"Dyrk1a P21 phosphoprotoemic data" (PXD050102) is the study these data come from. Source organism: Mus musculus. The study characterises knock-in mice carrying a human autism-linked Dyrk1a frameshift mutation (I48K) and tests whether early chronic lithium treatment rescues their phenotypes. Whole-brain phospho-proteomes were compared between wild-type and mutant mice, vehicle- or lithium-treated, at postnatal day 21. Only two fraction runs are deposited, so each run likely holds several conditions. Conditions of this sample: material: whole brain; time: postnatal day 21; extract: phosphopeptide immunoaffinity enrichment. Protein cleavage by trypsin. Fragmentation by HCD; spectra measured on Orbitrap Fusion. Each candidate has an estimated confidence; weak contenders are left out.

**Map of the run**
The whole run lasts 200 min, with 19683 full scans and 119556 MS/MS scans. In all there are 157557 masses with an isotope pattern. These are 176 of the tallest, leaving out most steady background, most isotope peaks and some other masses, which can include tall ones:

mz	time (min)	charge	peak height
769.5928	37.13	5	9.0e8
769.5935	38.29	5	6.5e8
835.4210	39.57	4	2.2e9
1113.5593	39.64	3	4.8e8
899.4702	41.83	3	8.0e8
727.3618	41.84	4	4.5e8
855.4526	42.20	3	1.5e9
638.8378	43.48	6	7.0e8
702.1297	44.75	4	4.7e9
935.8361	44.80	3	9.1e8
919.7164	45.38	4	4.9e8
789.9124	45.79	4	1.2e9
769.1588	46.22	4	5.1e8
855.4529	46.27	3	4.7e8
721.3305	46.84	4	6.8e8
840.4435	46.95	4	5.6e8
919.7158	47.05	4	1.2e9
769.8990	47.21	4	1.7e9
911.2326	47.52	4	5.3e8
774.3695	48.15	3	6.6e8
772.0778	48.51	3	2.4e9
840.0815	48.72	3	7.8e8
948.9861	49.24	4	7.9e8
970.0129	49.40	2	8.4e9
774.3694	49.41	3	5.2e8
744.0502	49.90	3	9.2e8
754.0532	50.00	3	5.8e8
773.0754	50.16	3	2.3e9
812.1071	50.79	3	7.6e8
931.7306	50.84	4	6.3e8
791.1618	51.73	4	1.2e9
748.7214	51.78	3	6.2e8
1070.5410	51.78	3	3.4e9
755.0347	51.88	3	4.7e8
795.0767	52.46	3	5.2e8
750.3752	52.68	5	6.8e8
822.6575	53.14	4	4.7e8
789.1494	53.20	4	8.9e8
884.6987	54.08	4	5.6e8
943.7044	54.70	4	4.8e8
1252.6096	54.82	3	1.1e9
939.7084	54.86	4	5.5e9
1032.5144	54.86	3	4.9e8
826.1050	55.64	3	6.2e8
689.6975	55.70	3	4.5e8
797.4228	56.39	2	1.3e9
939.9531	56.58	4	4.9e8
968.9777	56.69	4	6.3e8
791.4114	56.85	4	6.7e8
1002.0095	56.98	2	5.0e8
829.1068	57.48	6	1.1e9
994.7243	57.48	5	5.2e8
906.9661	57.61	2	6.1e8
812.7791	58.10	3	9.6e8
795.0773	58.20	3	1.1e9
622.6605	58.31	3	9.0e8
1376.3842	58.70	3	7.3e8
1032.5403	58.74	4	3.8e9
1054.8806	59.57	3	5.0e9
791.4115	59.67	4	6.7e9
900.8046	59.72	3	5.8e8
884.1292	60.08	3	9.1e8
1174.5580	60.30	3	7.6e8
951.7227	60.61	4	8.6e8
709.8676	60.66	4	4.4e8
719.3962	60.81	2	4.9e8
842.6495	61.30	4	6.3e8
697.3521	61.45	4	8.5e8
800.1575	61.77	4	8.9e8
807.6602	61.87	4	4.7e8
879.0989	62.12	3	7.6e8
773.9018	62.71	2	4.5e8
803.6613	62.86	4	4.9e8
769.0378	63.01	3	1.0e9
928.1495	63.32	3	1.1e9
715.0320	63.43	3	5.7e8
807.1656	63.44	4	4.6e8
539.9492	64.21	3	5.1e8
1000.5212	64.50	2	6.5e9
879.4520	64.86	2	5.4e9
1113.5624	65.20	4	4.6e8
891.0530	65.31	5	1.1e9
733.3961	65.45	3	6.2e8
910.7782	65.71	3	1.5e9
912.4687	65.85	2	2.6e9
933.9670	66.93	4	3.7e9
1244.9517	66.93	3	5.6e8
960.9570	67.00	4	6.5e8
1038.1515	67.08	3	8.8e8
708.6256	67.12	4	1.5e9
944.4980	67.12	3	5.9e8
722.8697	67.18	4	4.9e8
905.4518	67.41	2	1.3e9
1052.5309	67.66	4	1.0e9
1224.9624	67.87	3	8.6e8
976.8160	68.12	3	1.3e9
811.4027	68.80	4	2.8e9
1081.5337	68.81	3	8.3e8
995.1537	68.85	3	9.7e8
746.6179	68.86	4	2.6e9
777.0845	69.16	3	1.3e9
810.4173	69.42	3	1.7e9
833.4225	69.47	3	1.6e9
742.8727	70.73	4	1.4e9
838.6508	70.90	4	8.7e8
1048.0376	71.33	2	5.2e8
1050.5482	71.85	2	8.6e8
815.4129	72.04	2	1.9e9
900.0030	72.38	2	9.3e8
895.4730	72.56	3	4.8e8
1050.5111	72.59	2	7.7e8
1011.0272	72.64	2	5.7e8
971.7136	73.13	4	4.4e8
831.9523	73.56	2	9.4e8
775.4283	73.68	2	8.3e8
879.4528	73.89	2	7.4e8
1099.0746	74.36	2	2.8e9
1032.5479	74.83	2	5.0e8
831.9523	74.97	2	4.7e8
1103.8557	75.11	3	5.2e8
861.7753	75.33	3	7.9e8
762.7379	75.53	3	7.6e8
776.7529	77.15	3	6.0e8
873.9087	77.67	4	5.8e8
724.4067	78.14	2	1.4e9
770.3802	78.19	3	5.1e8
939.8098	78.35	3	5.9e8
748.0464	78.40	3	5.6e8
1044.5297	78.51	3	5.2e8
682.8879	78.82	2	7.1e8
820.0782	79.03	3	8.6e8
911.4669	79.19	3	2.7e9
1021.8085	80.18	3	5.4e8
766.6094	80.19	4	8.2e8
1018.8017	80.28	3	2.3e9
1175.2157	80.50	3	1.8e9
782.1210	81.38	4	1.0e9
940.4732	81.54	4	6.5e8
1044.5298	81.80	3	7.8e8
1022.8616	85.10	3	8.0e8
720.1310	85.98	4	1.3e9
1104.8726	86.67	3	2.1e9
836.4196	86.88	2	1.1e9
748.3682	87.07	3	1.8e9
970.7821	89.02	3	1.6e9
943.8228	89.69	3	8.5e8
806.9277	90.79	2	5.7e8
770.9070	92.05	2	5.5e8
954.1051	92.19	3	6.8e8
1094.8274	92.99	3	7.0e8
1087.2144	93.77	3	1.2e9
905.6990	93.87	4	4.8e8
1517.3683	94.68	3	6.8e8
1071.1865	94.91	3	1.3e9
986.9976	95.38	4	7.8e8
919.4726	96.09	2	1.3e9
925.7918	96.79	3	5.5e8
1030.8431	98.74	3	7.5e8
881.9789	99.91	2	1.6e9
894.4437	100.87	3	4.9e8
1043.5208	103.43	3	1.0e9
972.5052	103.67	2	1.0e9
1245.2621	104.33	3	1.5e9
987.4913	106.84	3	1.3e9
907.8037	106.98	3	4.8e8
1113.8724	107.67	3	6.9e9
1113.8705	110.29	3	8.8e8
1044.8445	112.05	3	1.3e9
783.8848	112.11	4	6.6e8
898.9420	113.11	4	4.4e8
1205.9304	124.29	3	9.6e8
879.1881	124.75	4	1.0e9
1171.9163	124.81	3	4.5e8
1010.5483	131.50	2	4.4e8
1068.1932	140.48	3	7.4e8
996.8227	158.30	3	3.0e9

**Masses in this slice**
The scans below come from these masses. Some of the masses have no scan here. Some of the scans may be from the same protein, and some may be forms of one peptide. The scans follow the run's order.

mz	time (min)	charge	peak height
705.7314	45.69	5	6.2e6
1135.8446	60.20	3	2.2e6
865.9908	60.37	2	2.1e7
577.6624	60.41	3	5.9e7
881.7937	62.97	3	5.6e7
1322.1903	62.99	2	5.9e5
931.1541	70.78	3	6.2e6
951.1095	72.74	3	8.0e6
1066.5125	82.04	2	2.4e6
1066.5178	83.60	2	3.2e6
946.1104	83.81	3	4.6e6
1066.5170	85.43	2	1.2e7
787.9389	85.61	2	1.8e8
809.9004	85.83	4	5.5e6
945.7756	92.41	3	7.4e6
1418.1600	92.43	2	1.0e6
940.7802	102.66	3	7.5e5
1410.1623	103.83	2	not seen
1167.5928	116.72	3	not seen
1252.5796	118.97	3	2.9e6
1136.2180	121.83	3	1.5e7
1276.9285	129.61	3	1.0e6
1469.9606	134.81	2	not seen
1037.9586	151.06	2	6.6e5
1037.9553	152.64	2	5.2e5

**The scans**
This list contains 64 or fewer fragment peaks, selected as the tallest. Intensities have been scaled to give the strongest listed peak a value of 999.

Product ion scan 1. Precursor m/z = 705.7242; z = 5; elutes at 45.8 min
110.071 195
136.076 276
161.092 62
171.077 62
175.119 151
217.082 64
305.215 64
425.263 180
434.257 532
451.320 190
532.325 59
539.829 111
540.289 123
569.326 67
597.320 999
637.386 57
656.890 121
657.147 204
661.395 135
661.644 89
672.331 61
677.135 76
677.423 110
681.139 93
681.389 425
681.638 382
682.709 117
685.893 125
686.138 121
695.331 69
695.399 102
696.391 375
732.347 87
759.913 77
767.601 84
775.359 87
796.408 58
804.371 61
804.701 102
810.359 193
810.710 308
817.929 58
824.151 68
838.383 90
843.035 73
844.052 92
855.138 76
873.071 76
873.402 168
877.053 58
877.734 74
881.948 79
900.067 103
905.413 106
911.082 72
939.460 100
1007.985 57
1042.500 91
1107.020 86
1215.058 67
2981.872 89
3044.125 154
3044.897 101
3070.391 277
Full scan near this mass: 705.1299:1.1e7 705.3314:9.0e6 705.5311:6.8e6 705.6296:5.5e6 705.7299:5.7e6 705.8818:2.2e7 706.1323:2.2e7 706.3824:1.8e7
Ions assigned:
b2	597.320
b1	434.257
b3	696.391
Imm-Y	136.076
Imm-H	110.071
y3	425.263
y1	175.119
y4	540.289
y15^2	939.460
y17-H3PO4^2	1042.500
b11-H3PO4^2	775.359
y18-H3PO4^2	1107.020
y14^2	881.948
y12^2	759.913
y20^3	843.035
a2	569.326
y20-H3PO4^2	1215.058
whole tag	305.215
SE internal	217.082
y16^3	672.331
y6	796.408
y16^2	1007.985
Top candidate: [TMTpro]-EYVNSTSEES[Phospho]HDEDEIRPVQQQDLHR, very likely
Protein: Outer mitochondrial transmembrane helix translocase (Atad1, Q9D5T0)

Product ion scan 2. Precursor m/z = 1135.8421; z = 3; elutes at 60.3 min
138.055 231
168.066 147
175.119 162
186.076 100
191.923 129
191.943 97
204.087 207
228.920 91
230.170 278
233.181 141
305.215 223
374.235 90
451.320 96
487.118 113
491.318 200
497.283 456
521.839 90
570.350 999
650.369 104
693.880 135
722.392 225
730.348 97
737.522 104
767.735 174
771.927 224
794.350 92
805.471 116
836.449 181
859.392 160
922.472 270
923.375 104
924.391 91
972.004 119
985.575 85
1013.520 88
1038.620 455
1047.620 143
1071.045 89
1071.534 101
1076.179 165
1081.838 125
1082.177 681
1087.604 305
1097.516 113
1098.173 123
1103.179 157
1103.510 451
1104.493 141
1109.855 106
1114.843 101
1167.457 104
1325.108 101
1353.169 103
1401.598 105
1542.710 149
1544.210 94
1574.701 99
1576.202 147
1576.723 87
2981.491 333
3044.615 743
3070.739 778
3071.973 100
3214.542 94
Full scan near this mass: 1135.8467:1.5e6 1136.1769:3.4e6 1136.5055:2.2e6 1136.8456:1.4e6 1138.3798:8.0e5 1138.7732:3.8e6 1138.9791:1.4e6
Ions assigned:
parent-H3PO4^3 13C	1103.510
b4-NH3	1087.604
whole tag	305.215
y1	175.119
y8-CH4SO	859.392
parent-H3PO4^3	1103.179
y10	1167.457
y8	923.375
b1	737.522
y7-CH4SO	730.348
y7	794.350
b15-H3PO4^2	1071.045
b14-H3PO4^2	1013.520
Top candidate: [TMTpro]-K[TMTpro]LSS[Phospho]N[Deamidated]C[Carbamidomethyl]SGVEGDVTDEDEGAEM[Oxidation]SQR, toss-up; [TMTpro]-K[TMTpro]LS[Phospho]SNC[Carbamidomethyl]SGVEGDVTDEDEGAEM[Oxidation]SQR picked at isotope +1, long shot; [TMTpro]-K[TMTpro]LSS[Phospho]NC[Carbamidomethyl]SGVEGDVTDEDEGAEM[Oxidation]SQR picked at isotope +1, long shot
Protein: Inactive phospholipase C-like protein 2 (Plcl2, Q8K394), if the peptide is right

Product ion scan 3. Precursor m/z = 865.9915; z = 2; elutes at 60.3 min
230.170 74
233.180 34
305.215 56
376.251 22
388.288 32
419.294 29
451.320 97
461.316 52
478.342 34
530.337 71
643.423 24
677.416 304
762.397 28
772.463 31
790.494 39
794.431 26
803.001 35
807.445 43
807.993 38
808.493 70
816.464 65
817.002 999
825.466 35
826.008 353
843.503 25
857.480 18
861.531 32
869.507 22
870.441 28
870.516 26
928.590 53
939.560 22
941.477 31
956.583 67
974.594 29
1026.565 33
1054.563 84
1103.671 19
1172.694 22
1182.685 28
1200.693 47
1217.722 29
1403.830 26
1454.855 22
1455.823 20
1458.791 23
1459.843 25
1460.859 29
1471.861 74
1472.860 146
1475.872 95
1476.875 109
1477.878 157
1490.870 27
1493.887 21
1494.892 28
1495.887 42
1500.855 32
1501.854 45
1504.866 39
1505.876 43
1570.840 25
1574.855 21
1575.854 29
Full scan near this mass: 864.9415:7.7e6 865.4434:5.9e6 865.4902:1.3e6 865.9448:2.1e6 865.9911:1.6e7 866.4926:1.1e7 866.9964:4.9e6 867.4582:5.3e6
Ions assigned:
parent-H3PO4^2	817.002
y3	677.416
y1	451.320
b6	1054.563
b2-H3PO4	530.337
b6-H3PO4	956.583
whole tag	305.215
b1	461.316
y4	790.494
a6	1026.565
y5	861.531
b5	941.477
b4-H3PO4	772.463
b4	870.441
b8-H3PO4	1182.685
b5-H3PO4	843.503
b3-H3PO4	643.423
y8-H3PO4	1172.694
y7	1103.671
parent-NH3^2	857.480
Top candidate: [TMTpro]-RS[Phospho]LEAIPEK[TMTpro], near certain
Protein: Inactive phospholipase C-like protein 2 (Plcl2, Q8K394)

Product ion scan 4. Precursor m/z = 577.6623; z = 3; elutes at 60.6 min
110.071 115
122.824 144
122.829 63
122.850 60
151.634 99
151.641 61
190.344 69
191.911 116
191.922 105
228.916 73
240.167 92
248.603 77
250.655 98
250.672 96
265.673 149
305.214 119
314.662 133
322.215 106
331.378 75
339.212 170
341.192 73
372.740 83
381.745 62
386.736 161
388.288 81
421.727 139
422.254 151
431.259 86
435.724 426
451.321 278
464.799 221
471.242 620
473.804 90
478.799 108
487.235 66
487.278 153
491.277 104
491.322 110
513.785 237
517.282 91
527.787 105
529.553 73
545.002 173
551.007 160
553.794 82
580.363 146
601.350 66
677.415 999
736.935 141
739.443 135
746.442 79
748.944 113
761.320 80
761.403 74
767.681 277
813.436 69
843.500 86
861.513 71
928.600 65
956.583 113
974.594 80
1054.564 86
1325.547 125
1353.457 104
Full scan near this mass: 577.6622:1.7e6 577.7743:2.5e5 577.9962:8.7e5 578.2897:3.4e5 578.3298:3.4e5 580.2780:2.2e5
The same neutral mass as scan 3, in a different charge state and at about the same time. Recurring here: scan 3's b6, y1 and y3.
Ions assigned:
y3	677.415
b5^2	471.242
b4^2	435.724
y1	451.321
parent-H3PO4^3	545.002
y3^2	339.212
b4-H3PO4^2	386.736
y6-NH3^2	487.278
b5-H3PO4^2	422.254
b2-H3PO4^2	265.673
y2	580.363
b2^2	314.662
whole tag	305.214
b6-H3PO4	956.583
b6-H3PO4^2	478.799
b3-H3PO4^2	322.215
b6^2	527.787
b6	1054.564
b5-H3PO4	843.500
Top candidate: [TMTpro]-RS[Phospho]LEAIPEK[TMTpro], near certain
Protein: Inactive phospholipase C-like protein 2 (Plcl2, Q8K394)

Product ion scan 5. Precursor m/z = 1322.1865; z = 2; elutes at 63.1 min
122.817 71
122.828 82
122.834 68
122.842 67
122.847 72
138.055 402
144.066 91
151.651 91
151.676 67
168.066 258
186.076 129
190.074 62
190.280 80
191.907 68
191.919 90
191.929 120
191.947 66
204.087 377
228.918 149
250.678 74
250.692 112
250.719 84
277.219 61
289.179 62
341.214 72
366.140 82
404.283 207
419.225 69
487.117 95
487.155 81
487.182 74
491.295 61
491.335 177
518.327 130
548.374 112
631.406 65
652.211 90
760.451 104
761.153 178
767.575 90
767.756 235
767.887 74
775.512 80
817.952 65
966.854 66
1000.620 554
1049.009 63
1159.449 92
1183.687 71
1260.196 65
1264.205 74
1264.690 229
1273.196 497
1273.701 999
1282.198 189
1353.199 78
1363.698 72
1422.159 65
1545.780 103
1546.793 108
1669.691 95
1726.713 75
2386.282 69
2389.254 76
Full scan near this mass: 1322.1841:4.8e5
Ions assigned:
parent-H3PO4^2 13C	1273.701
y7	1000.620
parent-H3PO4^2	1273.196
b1	404.283
b2	518.327
y2	548.374
b12-H3PO4 13C	1546.793
b4	760.451
b12-H3PO4	1545.780
y4	775.512
y9-H3PO4	1183.687
b3	631.406
Top candidate: [TMTpro]-VNLEESTGVENS[Phospho]PAGARPK[TMTpro], very likely
Protein: Sec1 family domain-containing protein 1 (Scfd1, Q8BRF7)

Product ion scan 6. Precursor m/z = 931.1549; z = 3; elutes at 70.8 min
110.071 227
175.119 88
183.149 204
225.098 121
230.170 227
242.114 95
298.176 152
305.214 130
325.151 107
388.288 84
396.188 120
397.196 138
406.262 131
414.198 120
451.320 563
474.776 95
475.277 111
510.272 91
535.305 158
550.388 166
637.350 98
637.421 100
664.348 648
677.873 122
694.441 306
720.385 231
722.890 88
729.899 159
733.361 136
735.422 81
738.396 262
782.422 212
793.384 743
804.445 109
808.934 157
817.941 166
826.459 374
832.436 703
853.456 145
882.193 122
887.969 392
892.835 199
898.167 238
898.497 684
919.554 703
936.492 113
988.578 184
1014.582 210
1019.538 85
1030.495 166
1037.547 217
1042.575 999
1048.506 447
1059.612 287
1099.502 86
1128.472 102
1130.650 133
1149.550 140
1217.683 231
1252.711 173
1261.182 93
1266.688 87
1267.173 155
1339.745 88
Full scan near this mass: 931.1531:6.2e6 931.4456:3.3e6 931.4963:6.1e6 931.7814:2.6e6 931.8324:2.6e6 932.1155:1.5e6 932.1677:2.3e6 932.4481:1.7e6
Ions assigned:
b7	1042.575
b5	832.436
y6	919.554
parent-H3PO4^3	898.497
b3	664.348
y1	451.320
b15-H3PO4^2	887.969
y14-H3PO4^2	826.459
y4	694.441
y8-H3PO4	1059.612
y10-H3PO4	1217.683
Imm-H	110.071
b12^2	782.422
a7	1014.582
y7-H3PO4	988.578
b9	1252.711
b13^2	817.941
y2	550.388
b11-H2O^2	729.899
b2	535.305
b13-H2O^2	808.934
PIS internal	298.176
b14^2	853.456
y9-H3PO4	1130.650
b1	406.262
whole tag	305.214
y11-H3PO4^2	677.873
SH internal	225.098
b16-H3PO4^2	936.492
a5	804.445
y3	637.421
b10	1339.745
Top candidate: [TMTpro]-TEEPAPIPISHSAAS[Phospho]PQGSVK[TMTpro], near certain
Protein: Sal-like protein 1 (Sall1, Q9ER74)

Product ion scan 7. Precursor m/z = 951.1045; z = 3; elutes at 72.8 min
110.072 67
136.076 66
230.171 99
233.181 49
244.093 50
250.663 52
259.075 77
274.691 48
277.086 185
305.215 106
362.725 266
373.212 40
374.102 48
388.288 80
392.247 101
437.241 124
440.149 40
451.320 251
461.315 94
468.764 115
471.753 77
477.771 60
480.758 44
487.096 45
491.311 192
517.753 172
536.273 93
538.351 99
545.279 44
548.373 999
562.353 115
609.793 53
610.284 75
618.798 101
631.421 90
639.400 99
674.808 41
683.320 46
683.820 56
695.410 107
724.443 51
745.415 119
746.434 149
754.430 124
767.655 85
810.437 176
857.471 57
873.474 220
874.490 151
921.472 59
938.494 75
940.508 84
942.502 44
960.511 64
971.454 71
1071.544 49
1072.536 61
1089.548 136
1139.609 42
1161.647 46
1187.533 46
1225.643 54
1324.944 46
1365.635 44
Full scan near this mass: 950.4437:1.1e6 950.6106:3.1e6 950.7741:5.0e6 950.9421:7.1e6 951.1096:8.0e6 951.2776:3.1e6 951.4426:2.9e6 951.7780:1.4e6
Ions assigned:
y2	548.373
y1	451.320
b6-H3PO4	873.474
b2	491.311
EM[Oxidation] internal	277.086
y4	810.437
y4-CH4SO	746.434
b8-H3PO4	1089.548
b5-H3PO4	745.415
b3	562.353
y3	695.410
whole tag	305.215
b1	392.247
EM[Oxidation]-H2O internal	259.075
y5	938.494
b6	971.454
Imm-Y	136.076
b7-H3PO4	960.511
y5-NH3	921.472
y8	1225.643
QD internal	244.093
y2^2	274.691
b8	1187.533
y8-CH4SO	1161.647
b10-H3PO4	1365.635
M[Oxidation]EY internal	440.149
Top candidate: [TMTpro]-SVAS[Phospho]NQSEM[Oxidation]EYSSLQDM[Oxidation]PK[TMTpro], near certain
Protein: Cell cycle and apoptosis regulator protein 2 (Ccar2, Q8VDP4)

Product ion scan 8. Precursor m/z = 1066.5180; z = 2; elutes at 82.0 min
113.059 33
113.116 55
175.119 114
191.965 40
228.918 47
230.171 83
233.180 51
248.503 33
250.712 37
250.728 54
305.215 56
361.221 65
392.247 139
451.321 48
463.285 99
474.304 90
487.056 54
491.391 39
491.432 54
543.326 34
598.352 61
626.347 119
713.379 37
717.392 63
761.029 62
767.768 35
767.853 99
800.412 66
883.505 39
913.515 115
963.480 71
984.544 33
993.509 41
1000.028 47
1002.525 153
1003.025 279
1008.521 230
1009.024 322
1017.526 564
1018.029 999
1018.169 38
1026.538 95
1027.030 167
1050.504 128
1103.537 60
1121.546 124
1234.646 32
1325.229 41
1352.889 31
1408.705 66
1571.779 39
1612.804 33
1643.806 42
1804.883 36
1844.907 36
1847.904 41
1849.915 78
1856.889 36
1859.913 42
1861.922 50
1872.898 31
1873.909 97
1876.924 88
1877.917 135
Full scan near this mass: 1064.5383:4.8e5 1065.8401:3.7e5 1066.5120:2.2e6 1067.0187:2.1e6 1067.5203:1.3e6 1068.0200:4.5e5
Ions assigned:
parent-H3PO4^2 13C	1018.029
parent-H3PO4^2	1017.526
b1	392.247
b7	1050.504
b8	1121.546
b3	626.347
y9-H3PO4	913.515
y1	175.119
b2	463.285
y4	474.304
b6	963.480
b5	800.412
y14-H3PO4	1408.705
y3	361.221
y7-H3PO4	717.392
a3	598.352
b8-H2O	1103.537
whole tag	305.215
y15-H3PO4	1571.779
b4	713.379
y5-H3PO4	543.326
y10-H3PO4	984.544
y12-H3PO4	1234.646
Top candidate: [TMTpro]-SAYSSYSAPVSSS[Phospho]LSVR, likely; [TMTpro]-SAYSSYSAPVSS[Phospho]SLSVR, long shot; [TMTpro]-SAYSSYSAPVS[Phospho]SSLSVR, long shot
The site of the modification is ambiguous.
Protein: Neurofilament light polypeptide (Nefl, P08551)

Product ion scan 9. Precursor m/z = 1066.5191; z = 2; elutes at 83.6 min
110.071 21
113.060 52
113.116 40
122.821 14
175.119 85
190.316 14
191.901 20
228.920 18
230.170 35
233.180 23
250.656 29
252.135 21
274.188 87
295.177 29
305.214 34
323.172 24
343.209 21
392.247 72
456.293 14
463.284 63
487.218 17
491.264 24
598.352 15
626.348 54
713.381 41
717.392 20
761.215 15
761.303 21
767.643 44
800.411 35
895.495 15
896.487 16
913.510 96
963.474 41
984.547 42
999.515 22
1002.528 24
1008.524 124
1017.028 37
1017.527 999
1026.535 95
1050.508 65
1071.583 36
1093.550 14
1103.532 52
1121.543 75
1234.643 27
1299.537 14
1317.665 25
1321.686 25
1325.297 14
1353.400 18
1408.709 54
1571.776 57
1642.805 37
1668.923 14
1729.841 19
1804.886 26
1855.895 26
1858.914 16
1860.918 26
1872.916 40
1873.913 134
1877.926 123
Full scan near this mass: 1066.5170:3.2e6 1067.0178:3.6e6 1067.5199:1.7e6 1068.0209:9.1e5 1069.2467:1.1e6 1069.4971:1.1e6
Ions assigned:
parent-H3PO4^2	1017.527
y9-H3PO4	913.510
y2	274.188
y1	175.119
b8	1121.543
b1	392.247
b7	1050.508
b2	463.284
y15-H3PO4	1571.776
b3	626.348
y14-H3PO4	1408.709
b8-H2O	1103.532
y10-H3PO4	984.547
b6	963.474
b4	713.381
y16-H3PO4	1642.805
y11-H3PO4	1071.583
b5	800.411
whole tag	305.214
y12-H3PO4	1234.643
b10	1317.665
y13-H3PO4	1321.686
y3-H3PO4	343.209
y7-H3PO4	717.392
a3	598.352
y4-H3PO4	456.293
a8	1093.550
Top candidate: [TMTpro]-SAYSSYSAPVSSSLS[Phospho]VR, very likely
Protein: Neurofilament light polypeptide (Nefl, P08551)

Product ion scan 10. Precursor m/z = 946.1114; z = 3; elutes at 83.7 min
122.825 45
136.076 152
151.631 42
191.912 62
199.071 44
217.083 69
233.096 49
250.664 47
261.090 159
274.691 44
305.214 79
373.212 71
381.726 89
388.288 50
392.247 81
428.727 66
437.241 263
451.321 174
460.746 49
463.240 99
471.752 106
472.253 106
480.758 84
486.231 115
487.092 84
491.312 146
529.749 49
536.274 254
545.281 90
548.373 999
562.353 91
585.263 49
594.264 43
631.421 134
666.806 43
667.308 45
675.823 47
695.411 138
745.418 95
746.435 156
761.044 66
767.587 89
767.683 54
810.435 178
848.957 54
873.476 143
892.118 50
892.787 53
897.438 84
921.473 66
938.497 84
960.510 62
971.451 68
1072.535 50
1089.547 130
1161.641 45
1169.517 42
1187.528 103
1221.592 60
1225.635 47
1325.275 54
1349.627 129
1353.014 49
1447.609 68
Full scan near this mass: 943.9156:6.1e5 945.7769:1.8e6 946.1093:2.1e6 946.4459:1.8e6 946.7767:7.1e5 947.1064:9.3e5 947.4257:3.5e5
Ions assigned:
y2	548.373
y4	810.435
y1	451.321
EM internal	261.090
y4-CH4SO	746.435
Imm-Y	136.076
b2	491.312
b6-H3PO4	873.476
y3	695.411
b8-H3PO4	1089.547
b10-H3PO4	1349.627
b8	1187.528
b5-H3PO4	745.418
b3	562.353
y5	938.497
b1	392.247
whole tag	305.214
SE internal	217.083
b10	1447.609
b6	971.451
y5-NH3	921.473
b7-H3PO4	960.510
EM-CO internal	233.096
y5-H2O^2	460.746
y8	1225.635
y8-CH4SO	1161.641
SE-H2O internal	199.071
y2^2	274.691
b8-H2O	1169.517
Top candidate: [TMTpro]-SVAS[Phospho]NQSEMEYSSLQDM[Oxidation]PK[TMTpro] picked at isotope +1, near certain
Protein: Cell cycle and apoptosis regulator protein 2 (Ccar2, Q8VDP4)

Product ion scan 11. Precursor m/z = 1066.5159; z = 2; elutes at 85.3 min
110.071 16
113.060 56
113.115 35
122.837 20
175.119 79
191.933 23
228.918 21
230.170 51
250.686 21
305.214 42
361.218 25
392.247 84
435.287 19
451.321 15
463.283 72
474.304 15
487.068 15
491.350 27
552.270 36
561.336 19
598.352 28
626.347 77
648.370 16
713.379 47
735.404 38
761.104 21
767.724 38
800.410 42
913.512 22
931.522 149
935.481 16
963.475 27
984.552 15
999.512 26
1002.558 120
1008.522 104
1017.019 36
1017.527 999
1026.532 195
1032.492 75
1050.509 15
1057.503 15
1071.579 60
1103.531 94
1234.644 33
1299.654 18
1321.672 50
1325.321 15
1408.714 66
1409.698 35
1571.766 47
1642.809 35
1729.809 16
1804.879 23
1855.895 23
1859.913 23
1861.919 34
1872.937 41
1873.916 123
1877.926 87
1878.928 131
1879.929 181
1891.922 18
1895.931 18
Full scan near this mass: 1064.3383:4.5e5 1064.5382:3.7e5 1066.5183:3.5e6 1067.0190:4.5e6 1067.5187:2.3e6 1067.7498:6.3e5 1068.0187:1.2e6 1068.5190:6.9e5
Same precursor as scan 9, but 2 min later. A modification may sit on another residue here, which would move the fragments between the two sites. Recurring here: scan 9's b1, b2, b3, b4, b5, b6 and y1.
Ions assigned:
parent-H3PO4^2	1017.527
y9	931.522
y10	1002.558
b8-H3PO4	1103.531
b1	392.247
y1	175.119
b3	626.347
b7-H3PO4	1032.492
b2	463.283
y14-H3PO4	1408.714
y11-H3PO4	1071.579
y13-H3PO4	1321.672
b4	713.379
y15-H3PO4	1571.766
b5	800.410
whole tag	305.214
y7	735.404
y16-H3PO4	1642.809
y12-H3PO4	1234.644
a3	598.352
b6	963.475
y3	361.218
y9-H2O	913.512
y5	561.336
a2	435.287
b10-H3PO4	1299.654
y6	648.370
a6	935.481
y10-H2O	984.552
parent-H2O^2	1057.503
y4	474.304
Top candidate: [TMTpro]-SAYSSYS[Phospho]APVSSSLSVR, near certain
Protein: Neurofilament light polypeptide (Nefl, P08551)

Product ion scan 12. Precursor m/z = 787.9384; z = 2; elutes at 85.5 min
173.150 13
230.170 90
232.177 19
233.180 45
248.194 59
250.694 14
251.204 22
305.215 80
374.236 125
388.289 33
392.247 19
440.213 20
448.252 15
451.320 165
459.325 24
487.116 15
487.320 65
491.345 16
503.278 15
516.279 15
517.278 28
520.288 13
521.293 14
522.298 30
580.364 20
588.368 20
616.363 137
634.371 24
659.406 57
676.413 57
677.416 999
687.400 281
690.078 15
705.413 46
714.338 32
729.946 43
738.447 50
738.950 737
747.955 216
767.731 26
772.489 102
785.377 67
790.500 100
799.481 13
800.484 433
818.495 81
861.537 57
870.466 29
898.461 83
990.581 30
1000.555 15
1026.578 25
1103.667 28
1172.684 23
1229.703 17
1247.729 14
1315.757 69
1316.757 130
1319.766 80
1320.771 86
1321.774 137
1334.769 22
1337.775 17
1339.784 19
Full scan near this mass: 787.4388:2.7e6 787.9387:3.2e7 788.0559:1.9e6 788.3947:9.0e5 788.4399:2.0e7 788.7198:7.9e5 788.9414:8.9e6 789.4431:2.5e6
Against scan 4, the neutral mass is about 156.10 Da lighter. The peaks in common include scan 4's y1, y2 and y3. Moved by the same mass: scan 4's b6 to 898.461 (b5 here).
Ions assigned:
y3	677.416
parent-H3PO4^2	738.950
b5-H3PO4	800.484
b4-H3PO4	687.400
y1	451.320
b3-H3PO4	616.363
y4-H2O	772.489
y4	790.500
b5	898.461
whole tag	305.215
b4	785.377
b2-H3PO4	487.320
y5	861.537
y3-H2O	659.406
b3	714.338
y6	990.581
a5	870.466
y7	1103.667
b7-H3PO4	1026.578
y2	580.364
Top candidate: [TMTpro]-S[Phospho]LEAIPEK[TMTpro], near certain
Protein: Inactive phospholipase C-like protein 2 (Plcl2, Q8K394)

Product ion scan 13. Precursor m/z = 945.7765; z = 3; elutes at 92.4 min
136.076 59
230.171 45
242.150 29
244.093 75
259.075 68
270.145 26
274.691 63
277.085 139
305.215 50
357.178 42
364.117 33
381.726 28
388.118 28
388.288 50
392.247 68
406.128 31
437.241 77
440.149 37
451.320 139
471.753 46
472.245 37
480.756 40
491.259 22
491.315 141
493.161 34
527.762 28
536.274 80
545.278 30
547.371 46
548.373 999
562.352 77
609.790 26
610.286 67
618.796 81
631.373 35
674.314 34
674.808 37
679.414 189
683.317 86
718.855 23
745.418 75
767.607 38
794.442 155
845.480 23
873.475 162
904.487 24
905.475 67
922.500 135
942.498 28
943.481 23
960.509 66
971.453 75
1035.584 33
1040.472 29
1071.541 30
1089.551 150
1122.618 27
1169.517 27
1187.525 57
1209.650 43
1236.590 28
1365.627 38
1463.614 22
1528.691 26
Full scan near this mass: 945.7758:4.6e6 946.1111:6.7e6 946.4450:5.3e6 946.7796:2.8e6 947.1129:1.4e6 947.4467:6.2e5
Against scan 7, the neutral mass is about 15.98 Da lighter. The peaks in common include scan 7's b1, b2, b3, b6, b8, y1, y2 and y2^2. Moved by the same mass: scan 7's y3 to 679.414, y4 to 794.442, y5 to 922.500, y8 to 1209.650.
Ions assigned:
y2	548.373
y3	679.414
b6-H3PO4	873.475
y4	794.442
b8-H3PO4	1089.551
b2	491.315
EM[Oxidation] internal	277.085
y1	451.320
y5	922.500
b3	562.352
b5-H3PO4	745.418
QD internal	244.093
b6	971.453
b1	392.247
EM[Oxidation]-H2O internal	259.075
y5-NH3	905.475
b7-H3PO4	960.509
y2^2	274.691
Imm-Y	136.076
b8	1187.525
whole tag	305.215
y8	1209.650
LQD internal	357.178
b10-H3PO4	1365.627
M[Oxidation]EY internal	440.149
b4-H3PO4	631.373
SEM[Oxidation]E internal	493.161
SEM[Oxidation] internal	364.117
y6	1035.584
EM[Oxidation]E internal	406.128
b7-H2O	1040.472
LQ internal	242.150
b9-H3PO4	1236.590
EM[Oxidation]E-H2O internal	388.118
y7	1122.618
b8-H2O	1169.517
b11-H3PO4	1528.691
y5-H2O	904.487
b10	1463.614
Top candidate: [TMTpro]-SVAS[Phospho]NQSEM[Oxidation]EYSSLQDMPK[TMTpro], near certain
Protein: Cell cycle and apoptosis regulator protein 2 (Ccar2, Q8VDP4)

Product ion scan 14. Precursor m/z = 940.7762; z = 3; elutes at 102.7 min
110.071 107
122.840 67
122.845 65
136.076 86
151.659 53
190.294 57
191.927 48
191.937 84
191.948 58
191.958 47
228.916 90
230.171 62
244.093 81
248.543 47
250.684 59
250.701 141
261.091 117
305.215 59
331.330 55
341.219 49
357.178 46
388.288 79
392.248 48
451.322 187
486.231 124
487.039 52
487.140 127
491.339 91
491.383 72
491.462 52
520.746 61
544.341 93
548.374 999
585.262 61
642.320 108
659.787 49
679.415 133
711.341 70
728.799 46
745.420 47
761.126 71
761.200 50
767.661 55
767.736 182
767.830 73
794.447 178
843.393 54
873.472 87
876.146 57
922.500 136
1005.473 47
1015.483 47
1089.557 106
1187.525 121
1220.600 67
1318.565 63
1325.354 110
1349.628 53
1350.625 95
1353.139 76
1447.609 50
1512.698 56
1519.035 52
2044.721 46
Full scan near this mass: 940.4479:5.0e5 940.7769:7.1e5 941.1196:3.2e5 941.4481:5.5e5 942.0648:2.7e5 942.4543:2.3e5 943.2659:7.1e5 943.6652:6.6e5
Ions assigned:
y2	548.374
y1	451.322
y4	794.447
y5	922.500
y3	679.415
b8	1187.525
EM internal	261.091
b3	642.320
b8-H3PO4	1089.557
b10-H3PO4 13C	1350.625
b3-H3PO4	544.341
b6-H3PO4	873.472
Imm-Y	136.076
QD internal	244.093
b4-H2O	711.341
b9-H3PO4	1220.600
b9	1318.565
whole tag	305.215
b11-H3PO4	1512.698
b5	843.393
b10-H3PO4	1349.628
b10	1447.609
b5-H3PO4	745.420
LQD internal	357.178
Top candidate: [TMTpro]-S[Phospho]VASNQSEMEYSSLQDMPK[TMTpro] picked at isotope +1, near certain
Protein: Cell cycle and apoptosis regulator protein 2 (Ccar2, Q8VDP4)

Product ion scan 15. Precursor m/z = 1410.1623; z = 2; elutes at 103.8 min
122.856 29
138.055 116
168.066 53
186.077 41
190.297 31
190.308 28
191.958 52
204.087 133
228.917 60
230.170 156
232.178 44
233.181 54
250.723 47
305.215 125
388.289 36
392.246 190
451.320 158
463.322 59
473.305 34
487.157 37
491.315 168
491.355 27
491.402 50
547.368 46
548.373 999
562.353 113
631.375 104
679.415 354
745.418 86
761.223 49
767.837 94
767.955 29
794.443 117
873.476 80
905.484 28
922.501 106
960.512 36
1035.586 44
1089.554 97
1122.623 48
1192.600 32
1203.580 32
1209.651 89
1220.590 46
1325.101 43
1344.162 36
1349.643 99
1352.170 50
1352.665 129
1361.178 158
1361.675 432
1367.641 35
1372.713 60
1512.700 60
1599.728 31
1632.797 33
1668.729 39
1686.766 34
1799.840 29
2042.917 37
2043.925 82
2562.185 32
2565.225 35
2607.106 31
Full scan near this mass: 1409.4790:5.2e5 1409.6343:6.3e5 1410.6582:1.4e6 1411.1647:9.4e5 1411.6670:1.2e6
Relative to scan 13, this peptide measures about 16.00 Da lighter. The peaks in common include scan 13's y1, y2, y3, y4, y5, y6, y7 and y8.
Ions assigned:
y2	548.373
parent-H3PO4^2 13C	1361.675
y3	679.415
b1	392.246
b2	491.315
parent-H3PO4^2	1361.178
y1	451.320
whole tag	305.215
y4	794.443
b3	562.353
y5	922.501
b4-H3PO4	631.375
b10-H3PO4	1349.643
b8-H3PO4	1089.554
y8	1209.651
b5-H3PO4	745.418
b16-H3PO4 13C	2043.925
b6-H3PO4	873.476
b11-H3PO4	1512.700
y9	1372.713
a2	463.322
y7	1122.623
b9-H3PO4	1220.590
y6	1035.586
b16-H3PO4	2042.917
b7-H3PO4	960.512
b2-H2O	473.305
b13-H3PO4	1686.766
y11	1632.797
b12-H3PO4	1599.728
b14-H3PO4	1799.840
Top candidate: [TMTpro]-SVAS[Phospho]NQSEMEYSSLQDMPK[TMTpro], very likely
Protein: Cell cycle and apoptosis regulator protein 2 (Ccar2, Q8VDP4)

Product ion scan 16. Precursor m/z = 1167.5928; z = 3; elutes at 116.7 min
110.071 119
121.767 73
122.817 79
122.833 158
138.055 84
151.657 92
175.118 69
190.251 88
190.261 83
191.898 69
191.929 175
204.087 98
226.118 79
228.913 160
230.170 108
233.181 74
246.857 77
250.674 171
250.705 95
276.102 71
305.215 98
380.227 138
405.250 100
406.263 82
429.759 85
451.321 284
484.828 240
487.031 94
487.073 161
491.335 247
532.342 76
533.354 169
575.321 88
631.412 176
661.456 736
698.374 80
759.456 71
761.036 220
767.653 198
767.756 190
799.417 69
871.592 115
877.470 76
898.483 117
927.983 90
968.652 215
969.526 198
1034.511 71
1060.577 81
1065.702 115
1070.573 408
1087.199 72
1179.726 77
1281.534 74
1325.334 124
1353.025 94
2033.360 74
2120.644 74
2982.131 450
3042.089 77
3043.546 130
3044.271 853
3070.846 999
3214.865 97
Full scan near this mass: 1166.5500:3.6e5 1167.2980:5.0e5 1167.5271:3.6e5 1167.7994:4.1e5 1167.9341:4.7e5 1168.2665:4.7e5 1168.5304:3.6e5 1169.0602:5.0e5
Ions assigned:
y3	661.456
b7	1070.573
y1	451.321
y6^2	484.828
y6	968.652
b6	969.526
y7^2	533.354
b5	898.483
y7	1065.702
y5	871.592
PPPL internal	405.250
whole tag	305.215
b1	406.263
b3	698.374
GPA internal	226.118
b4	799.417
Top candidate: [TMTpro]-TYETVATPGPATTQSQSEDS[Phospho]PPPLPIK[TMTpro], toss-up; [TMTpro]-TYETVATPGPATTQSQS[Phospho]EDSPPPLPIK[TMTpro], long shot; [TMTpro]-TYETVATPGPATTQS[Phospho]QSEDSPPPLPIK[TMTpro], long shot; [TMTpro]-TYETVATPGPAT[Phospho]TQSQSEDSPPPLPIK[TMTpro], long shot
The site of the modification is ambiguous.
Protein: Arf-GAP with SH3 domain, ANK repeat and PH domain-containing protein 3 (Asap3, Q5U464), if the peptide is right

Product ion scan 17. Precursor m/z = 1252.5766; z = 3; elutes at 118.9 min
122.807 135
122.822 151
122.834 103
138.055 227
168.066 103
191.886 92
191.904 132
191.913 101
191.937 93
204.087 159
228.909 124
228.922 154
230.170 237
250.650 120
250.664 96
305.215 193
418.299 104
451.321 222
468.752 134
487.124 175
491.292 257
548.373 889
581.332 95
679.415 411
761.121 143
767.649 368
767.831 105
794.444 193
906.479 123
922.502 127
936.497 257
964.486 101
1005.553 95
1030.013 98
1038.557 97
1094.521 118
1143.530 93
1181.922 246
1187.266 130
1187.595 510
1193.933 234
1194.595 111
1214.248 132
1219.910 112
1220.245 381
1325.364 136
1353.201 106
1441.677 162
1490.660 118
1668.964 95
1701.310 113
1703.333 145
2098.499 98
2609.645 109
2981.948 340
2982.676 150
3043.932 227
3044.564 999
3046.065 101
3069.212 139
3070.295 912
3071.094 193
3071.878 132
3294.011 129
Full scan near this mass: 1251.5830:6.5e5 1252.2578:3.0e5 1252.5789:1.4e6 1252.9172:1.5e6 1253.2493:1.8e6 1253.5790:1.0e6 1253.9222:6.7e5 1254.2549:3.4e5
Ions assigned:
y2	548.373
y3	679.415
parent-H3PO4^3 13C	1220.245
y1	451.321
whole tag	305.215
y4	794.444
y5	922.502
b5	906.479
parent-H3PO4^3	1219.910
b1	418.299
b7^2	581.332
b6	1005.553
b17-H3PO4^2	1143.530
Top candidate: [TMTpro]-LEETEVRSVAS[Phospho]NQS[Phospho]EMEYSSLQDMPK[TMTpro], long shot; [TMTpro]-LEETEVRSVASNQSEMEYS[Phospho]S[Phospho]LQDMPK[TMTpro], long shot; [TMTpro]-LEETEVRSVASNQSEMEY[Phospho]S[Phospho]SLQDMPK[TMTpro], long shot; [TMTpro]-LEETEVRS[Phospho]VAS[Phospho]NQSEMEYSSLQDMPK[TMTpro], long shot
The site of the modification is ambiguous.
Protein: Cell cycle and apoptosis regulator protein 2 (Ccar2, Q8VDP4), if the peptide is right

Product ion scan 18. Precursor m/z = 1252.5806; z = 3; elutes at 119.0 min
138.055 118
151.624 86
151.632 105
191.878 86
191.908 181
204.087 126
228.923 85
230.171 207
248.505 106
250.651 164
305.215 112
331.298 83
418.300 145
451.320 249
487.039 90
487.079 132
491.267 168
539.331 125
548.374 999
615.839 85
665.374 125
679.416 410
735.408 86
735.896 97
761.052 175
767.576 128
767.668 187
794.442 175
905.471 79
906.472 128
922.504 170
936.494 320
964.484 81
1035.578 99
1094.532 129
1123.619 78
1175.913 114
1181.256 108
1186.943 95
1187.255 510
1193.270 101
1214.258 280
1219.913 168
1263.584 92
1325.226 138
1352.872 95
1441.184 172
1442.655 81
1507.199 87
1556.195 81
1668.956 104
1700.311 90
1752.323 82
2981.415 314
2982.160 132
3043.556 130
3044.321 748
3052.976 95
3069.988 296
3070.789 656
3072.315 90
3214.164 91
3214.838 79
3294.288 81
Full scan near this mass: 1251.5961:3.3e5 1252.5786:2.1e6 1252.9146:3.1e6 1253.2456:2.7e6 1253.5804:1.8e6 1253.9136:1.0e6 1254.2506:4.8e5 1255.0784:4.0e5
Ions assigned:
y2	548.374
y3	679.416
y1	451.320
y4	794.442
y5	922.504
parent-H3PO4^3	1219.913
b1	418.300
b5	906.472
b9-H3PO4^2	665.374
whole tag	305.215
y6	1035.578
b8-H3PO4^2	615.839
y24-H3PO4^2	1556.195
y5-NH3	905.471
Top candidate: [TMTpro]-LEETEVRS[Phospho]VASNQSEMEYS[Phospho]SLQDMPK[TMTpro], long shot; [TMTpro]-LEETEVRS[Phospho]VASNQS[Phospho]EMEYSSLQDMPK[TMTpro], long shot; [TMTpro]-LEETEVRS[Phospho]VAS[Phospho]NQSEMEYSSLQDMPK[TMTpro], long shot; [TMTpro]-LEETEVRS[Phospho]VASNQSEMEYSS[Phospho]LQDMPK[TMTpro], long shot
The site of the modification is ambiguous.
Protein: Cell cycle and apoptosis regulator protein 2 (Ccar2, Q8VDP4), if the peptide is right

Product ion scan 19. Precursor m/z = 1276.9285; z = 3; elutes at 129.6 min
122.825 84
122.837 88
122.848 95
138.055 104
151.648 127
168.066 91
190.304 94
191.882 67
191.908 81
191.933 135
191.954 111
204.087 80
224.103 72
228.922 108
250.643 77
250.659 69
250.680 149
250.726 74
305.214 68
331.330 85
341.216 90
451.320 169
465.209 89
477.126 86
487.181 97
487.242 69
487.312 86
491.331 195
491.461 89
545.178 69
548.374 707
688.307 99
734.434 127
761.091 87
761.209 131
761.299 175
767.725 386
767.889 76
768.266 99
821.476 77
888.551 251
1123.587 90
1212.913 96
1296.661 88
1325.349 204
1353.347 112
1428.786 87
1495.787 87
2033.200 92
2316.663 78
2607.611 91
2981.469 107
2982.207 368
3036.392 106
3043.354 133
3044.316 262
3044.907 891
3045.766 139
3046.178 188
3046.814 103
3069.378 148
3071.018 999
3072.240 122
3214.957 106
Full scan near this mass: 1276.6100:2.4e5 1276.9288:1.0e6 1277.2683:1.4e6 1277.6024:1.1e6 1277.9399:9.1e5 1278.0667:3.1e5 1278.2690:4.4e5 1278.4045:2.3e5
Ions assigned:
y2	548.374
y6	888.551
y1	451.320
b4	734.434
b8	1123.587
y10	1296.661
b12	1495.787
b5	821.476
whole tag	305.214
Top candidate: [TMTpro]-TNLTSQSSATSLPGS[Phospho]PGS[Phospho]PGSPGSPGS[Phospho]PGSVPK[TMTpro], long shot; [TMTpro]-TNLTSQSSATSLPGS[Phospho]PGS[Phospho]PGSPGS[Phospho]PGSPGSVPK[TMTpro], long shot; [TMTpro]-TNLTSQSSATSLPGS[Phospho]PGSPGS[Phospho]PGS[Phospho]PGSPGSVPK[TMTpro], long shot; [TMTpro]-TNLTSQSSATSLPGSPGS[Phospho]PGS[Phospho]PGS[Phospho]PGSPGSVPK[TMTpro], long shot
The site of the modification is ambiguous.
Protein: Serine/threonine-protein phosphatase 4 regulatory subunit 3A (Ppp4r3a, Q6P2K6), if the peptide is right

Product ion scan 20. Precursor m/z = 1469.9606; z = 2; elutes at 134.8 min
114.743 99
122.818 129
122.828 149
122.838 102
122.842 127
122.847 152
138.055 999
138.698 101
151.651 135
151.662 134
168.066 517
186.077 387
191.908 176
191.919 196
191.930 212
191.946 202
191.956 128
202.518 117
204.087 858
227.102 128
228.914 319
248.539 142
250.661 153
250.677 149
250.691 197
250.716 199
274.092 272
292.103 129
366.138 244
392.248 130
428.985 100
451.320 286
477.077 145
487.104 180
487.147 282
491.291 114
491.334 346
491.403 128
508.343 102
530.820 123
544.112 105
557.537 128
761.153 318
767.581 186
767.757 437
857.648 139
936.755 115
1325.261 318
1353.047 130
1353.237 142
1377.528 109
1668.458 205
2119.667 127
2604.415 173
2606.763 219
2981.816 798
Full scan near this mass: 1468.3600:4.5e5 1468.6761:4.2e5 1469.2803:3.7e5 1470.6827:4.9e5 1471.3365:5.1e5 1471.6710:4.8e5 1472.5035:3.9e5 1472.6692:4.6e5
Ions assigned: -
Top candidate: unassigned

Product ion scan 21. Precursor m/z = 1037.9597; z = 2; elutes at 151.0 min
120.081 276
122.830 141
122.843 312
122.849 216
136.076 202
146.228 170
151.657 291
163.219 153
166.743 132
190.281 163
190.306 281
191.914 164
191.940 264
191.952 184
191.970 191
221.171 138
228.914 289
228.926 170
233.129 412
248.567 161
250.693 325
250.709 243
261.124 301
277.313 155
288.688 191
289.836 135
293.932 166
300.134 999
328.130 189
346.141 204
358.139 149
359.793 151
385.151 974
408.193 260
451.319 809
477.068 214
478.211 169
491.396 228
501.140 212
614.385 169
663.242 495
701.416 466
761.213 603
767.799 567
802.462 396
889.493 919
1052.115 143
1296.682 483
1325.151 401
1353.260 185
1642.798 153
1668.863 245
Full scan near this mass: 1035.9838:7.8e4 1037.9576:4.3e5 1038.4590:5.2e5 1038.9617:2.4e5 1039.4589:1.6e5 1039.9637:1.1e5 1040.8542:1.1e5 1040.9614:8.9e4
Ions assigned:
y5	889.493
y1	451.319
b6-H2O	761.213
y8	1296.682
y3	701.416
y4	802.462
Imm-F	120.081
PYF internal	408.193
b4	501.140
b3-H3PO4	346.141
Imm-Y	136.076
y2	614.385
Top candidate: [Acetyl]-SS[Phospho]FGYDPYFSTSYK[TMTpro], toss-up; [Acetyl]-S[Phospho]SFGYDPYFSTSYK[TMTpro], long shot
The site of the modification is ambiguous.
Protein: Neurofilament light polypeptide (Nefl, P08551)

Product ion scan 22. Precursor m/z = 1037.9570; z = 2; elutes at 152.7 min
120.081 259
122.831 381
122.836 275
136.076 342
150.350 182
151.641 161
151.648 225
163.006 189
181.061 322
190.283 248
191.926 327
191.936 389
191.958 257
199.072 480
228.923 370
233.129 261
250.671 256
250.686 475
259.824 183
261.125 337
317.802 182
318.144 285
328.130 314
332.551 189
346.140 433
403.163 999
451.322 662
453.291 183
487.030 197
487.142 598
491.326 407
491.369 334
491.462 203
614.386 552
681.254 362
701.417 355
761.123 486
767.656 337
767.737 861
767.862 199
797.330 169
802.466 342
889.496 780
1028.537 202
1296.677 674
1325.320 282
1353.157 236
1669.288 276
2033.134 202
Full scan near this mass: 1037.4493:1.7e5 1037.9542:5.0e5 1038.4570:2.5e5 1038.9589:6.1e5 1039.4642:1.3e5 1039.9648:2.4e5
Ions assigned:
b4-H3PO4	403.163
y5	889.496
y8	1296.677
y1	451.322
y2	614.386
b2-H3PO4	199.072
b3-H3PO4	346.140
b6-H3PO4	681.254
y3	701.417
Imm-Y	136.076
y4	802.466
Imm-F	120.081
Top candidate: [Acetyl]-SS[Phospho]FGYDPYFSTSYK[TMTpro], toss-up; [Acetyl]-S[Phospho]SFGYDPYFSTSYK[TMTpro], toss-up
The site of the modification is ambiguous.
Protein: Neurofilament light polypeptide (Nefl, P08551)

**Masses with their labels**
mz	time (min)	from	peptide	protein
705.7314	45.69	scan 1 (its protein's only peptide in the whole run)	[TMTpro]-EYVNSTSEES[Phospho]HDEDEIRPVQQQDLHR	Atad1 (rests on one peptide)
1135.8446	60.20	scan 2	[TMTpro]-K[TMTpro]LSS[Phospho]N[Deamidated]C[Carbamidomethyl]SGVEGDVTDEDEGAEM[Oxidation]SQR (uncertain)	Plcl2, if the peptide is right
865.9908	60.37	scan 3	[TMTpro]-RS[Phospho]LEAIPEK[TMTpro]	Plcl2
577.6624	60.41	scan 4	[TMTpro]-RS[Phospho]LEAIPEK[TMTpro]	Plcl2
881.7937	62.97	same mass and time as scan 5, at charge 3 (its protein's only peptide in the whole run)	[TMTpro]-VNLEESTGVENS[Phospho]PAGARPK[TMTpro]	Scfd1 (rests on one peptide)
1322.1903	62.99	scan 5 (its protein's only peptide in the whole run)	[TMTpro]-VNLEESTGVENS[Phospho]PAGARPK[TMTpro]	Scfd1 (rests on one peptide)
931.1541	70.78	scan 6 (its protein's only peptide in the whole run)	[TMTpro]-TEEPAPIPISHSAAS[Phospho]PQGSVK[TMTpro]	Sall1 (rests on one peptide)
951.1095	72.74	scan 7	[TMTpro]-SVAS[Phospho]NQSEM[Oxidation]EYSSLQDM[Oxidation]PK[TMTpro]	Ccar2
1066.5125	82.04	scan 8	[TMTpro]-SAYSSYSAPVSSS[Phospho]LSVR (site uncertain)	Nefl
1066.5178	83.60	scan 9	[TMTpro]-SAYSSYSAPVSSSLS[Phospho]VR	Nefl
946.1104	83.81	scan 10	[TMTpro]-SVAS[Phospho]NQSEMEYSSLQDM[Oxidation]PK[TMTpro] picked at isotope +1	Ccar2
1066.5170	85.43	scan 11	[TMTpro]-SAYSSYS[Phospho]APVSSSLSVR	Nefl
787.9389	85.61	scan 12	[TMTpro]-S[Phospho]LEAIPEK[TMTpro]	Plcl2
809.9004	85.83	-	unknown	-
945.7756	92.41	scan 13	[TMTpro]-SVAS[Phospho]NQSEM[Oxidation]EYSSLQDMPK[TMTpro]	Ccar2
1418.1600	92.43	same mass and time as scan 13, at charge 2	[TMTpro]-SVAS[Phospho]NQSEM[Oxidation]EYSSLQDMPK[TMTpro]	Ccar2
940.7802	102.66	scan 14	[TMTpro]-S[Phospho]VASNQSEMEYSSLQDMPK[TMTpro] picked at isotope +1	Ccar2
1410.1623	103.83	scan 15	[TMTpro]-SVAS[Phospho]NQSEMEYSSLQDMPK[TMTpro]	Ccar2
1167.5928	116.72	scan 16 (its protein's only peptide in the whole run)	[TMTpro]-TYETVATPGPATTQSQSEDS[Phospho]PPPLPIK[TMTpro] (only a guess)	Asap3, if the peptide is right (rests on one peptide)
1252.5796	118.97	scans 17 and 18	[TMTpro]-LEETEVRS[Phospho]VASNQSEMEYS[Phospho]SLQDMPK[TMTpro] (only a guess)	Ccar2, if the peptide is right
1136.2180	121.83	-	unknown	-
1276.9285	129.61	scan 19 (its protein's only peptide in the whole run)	[TMTpro]-TNLTSQSSATSLPGS[Phospho]PGS[Phospho]PGSPGSPGS[Phospho]PGSVPK[TMTpro] (only a guess)	Ppp4r3a, if the peptide is right (rests on one peptide)
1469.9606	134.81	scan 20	unknown	-
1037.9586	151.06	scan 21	[Acetyl]-SS[Phospho]FGYDPYFSTSYK[TMTpro] (site uncertain)	Nefl
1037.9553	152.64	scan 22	[Acetyl]-SS[Phospho]FGYDPYFSTSYK[TMTpro] (site uncertain)	Nefl

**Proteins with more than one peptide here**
- Scans 3, 4 and 12: 2 peptides of Inactive phospholipase C-like protein 2 (Plcl2, Q8K394). These scans cover residues 1113-1121 of its 1128 residues. Scan 2 may belong here too.
- Scans 8, 9, 11, 21 and 22: 2 peptides of Neurofilament light polypeptide (Nefl, P08551). These scans cover residues 2-15 and 38-54 of its 543 residues.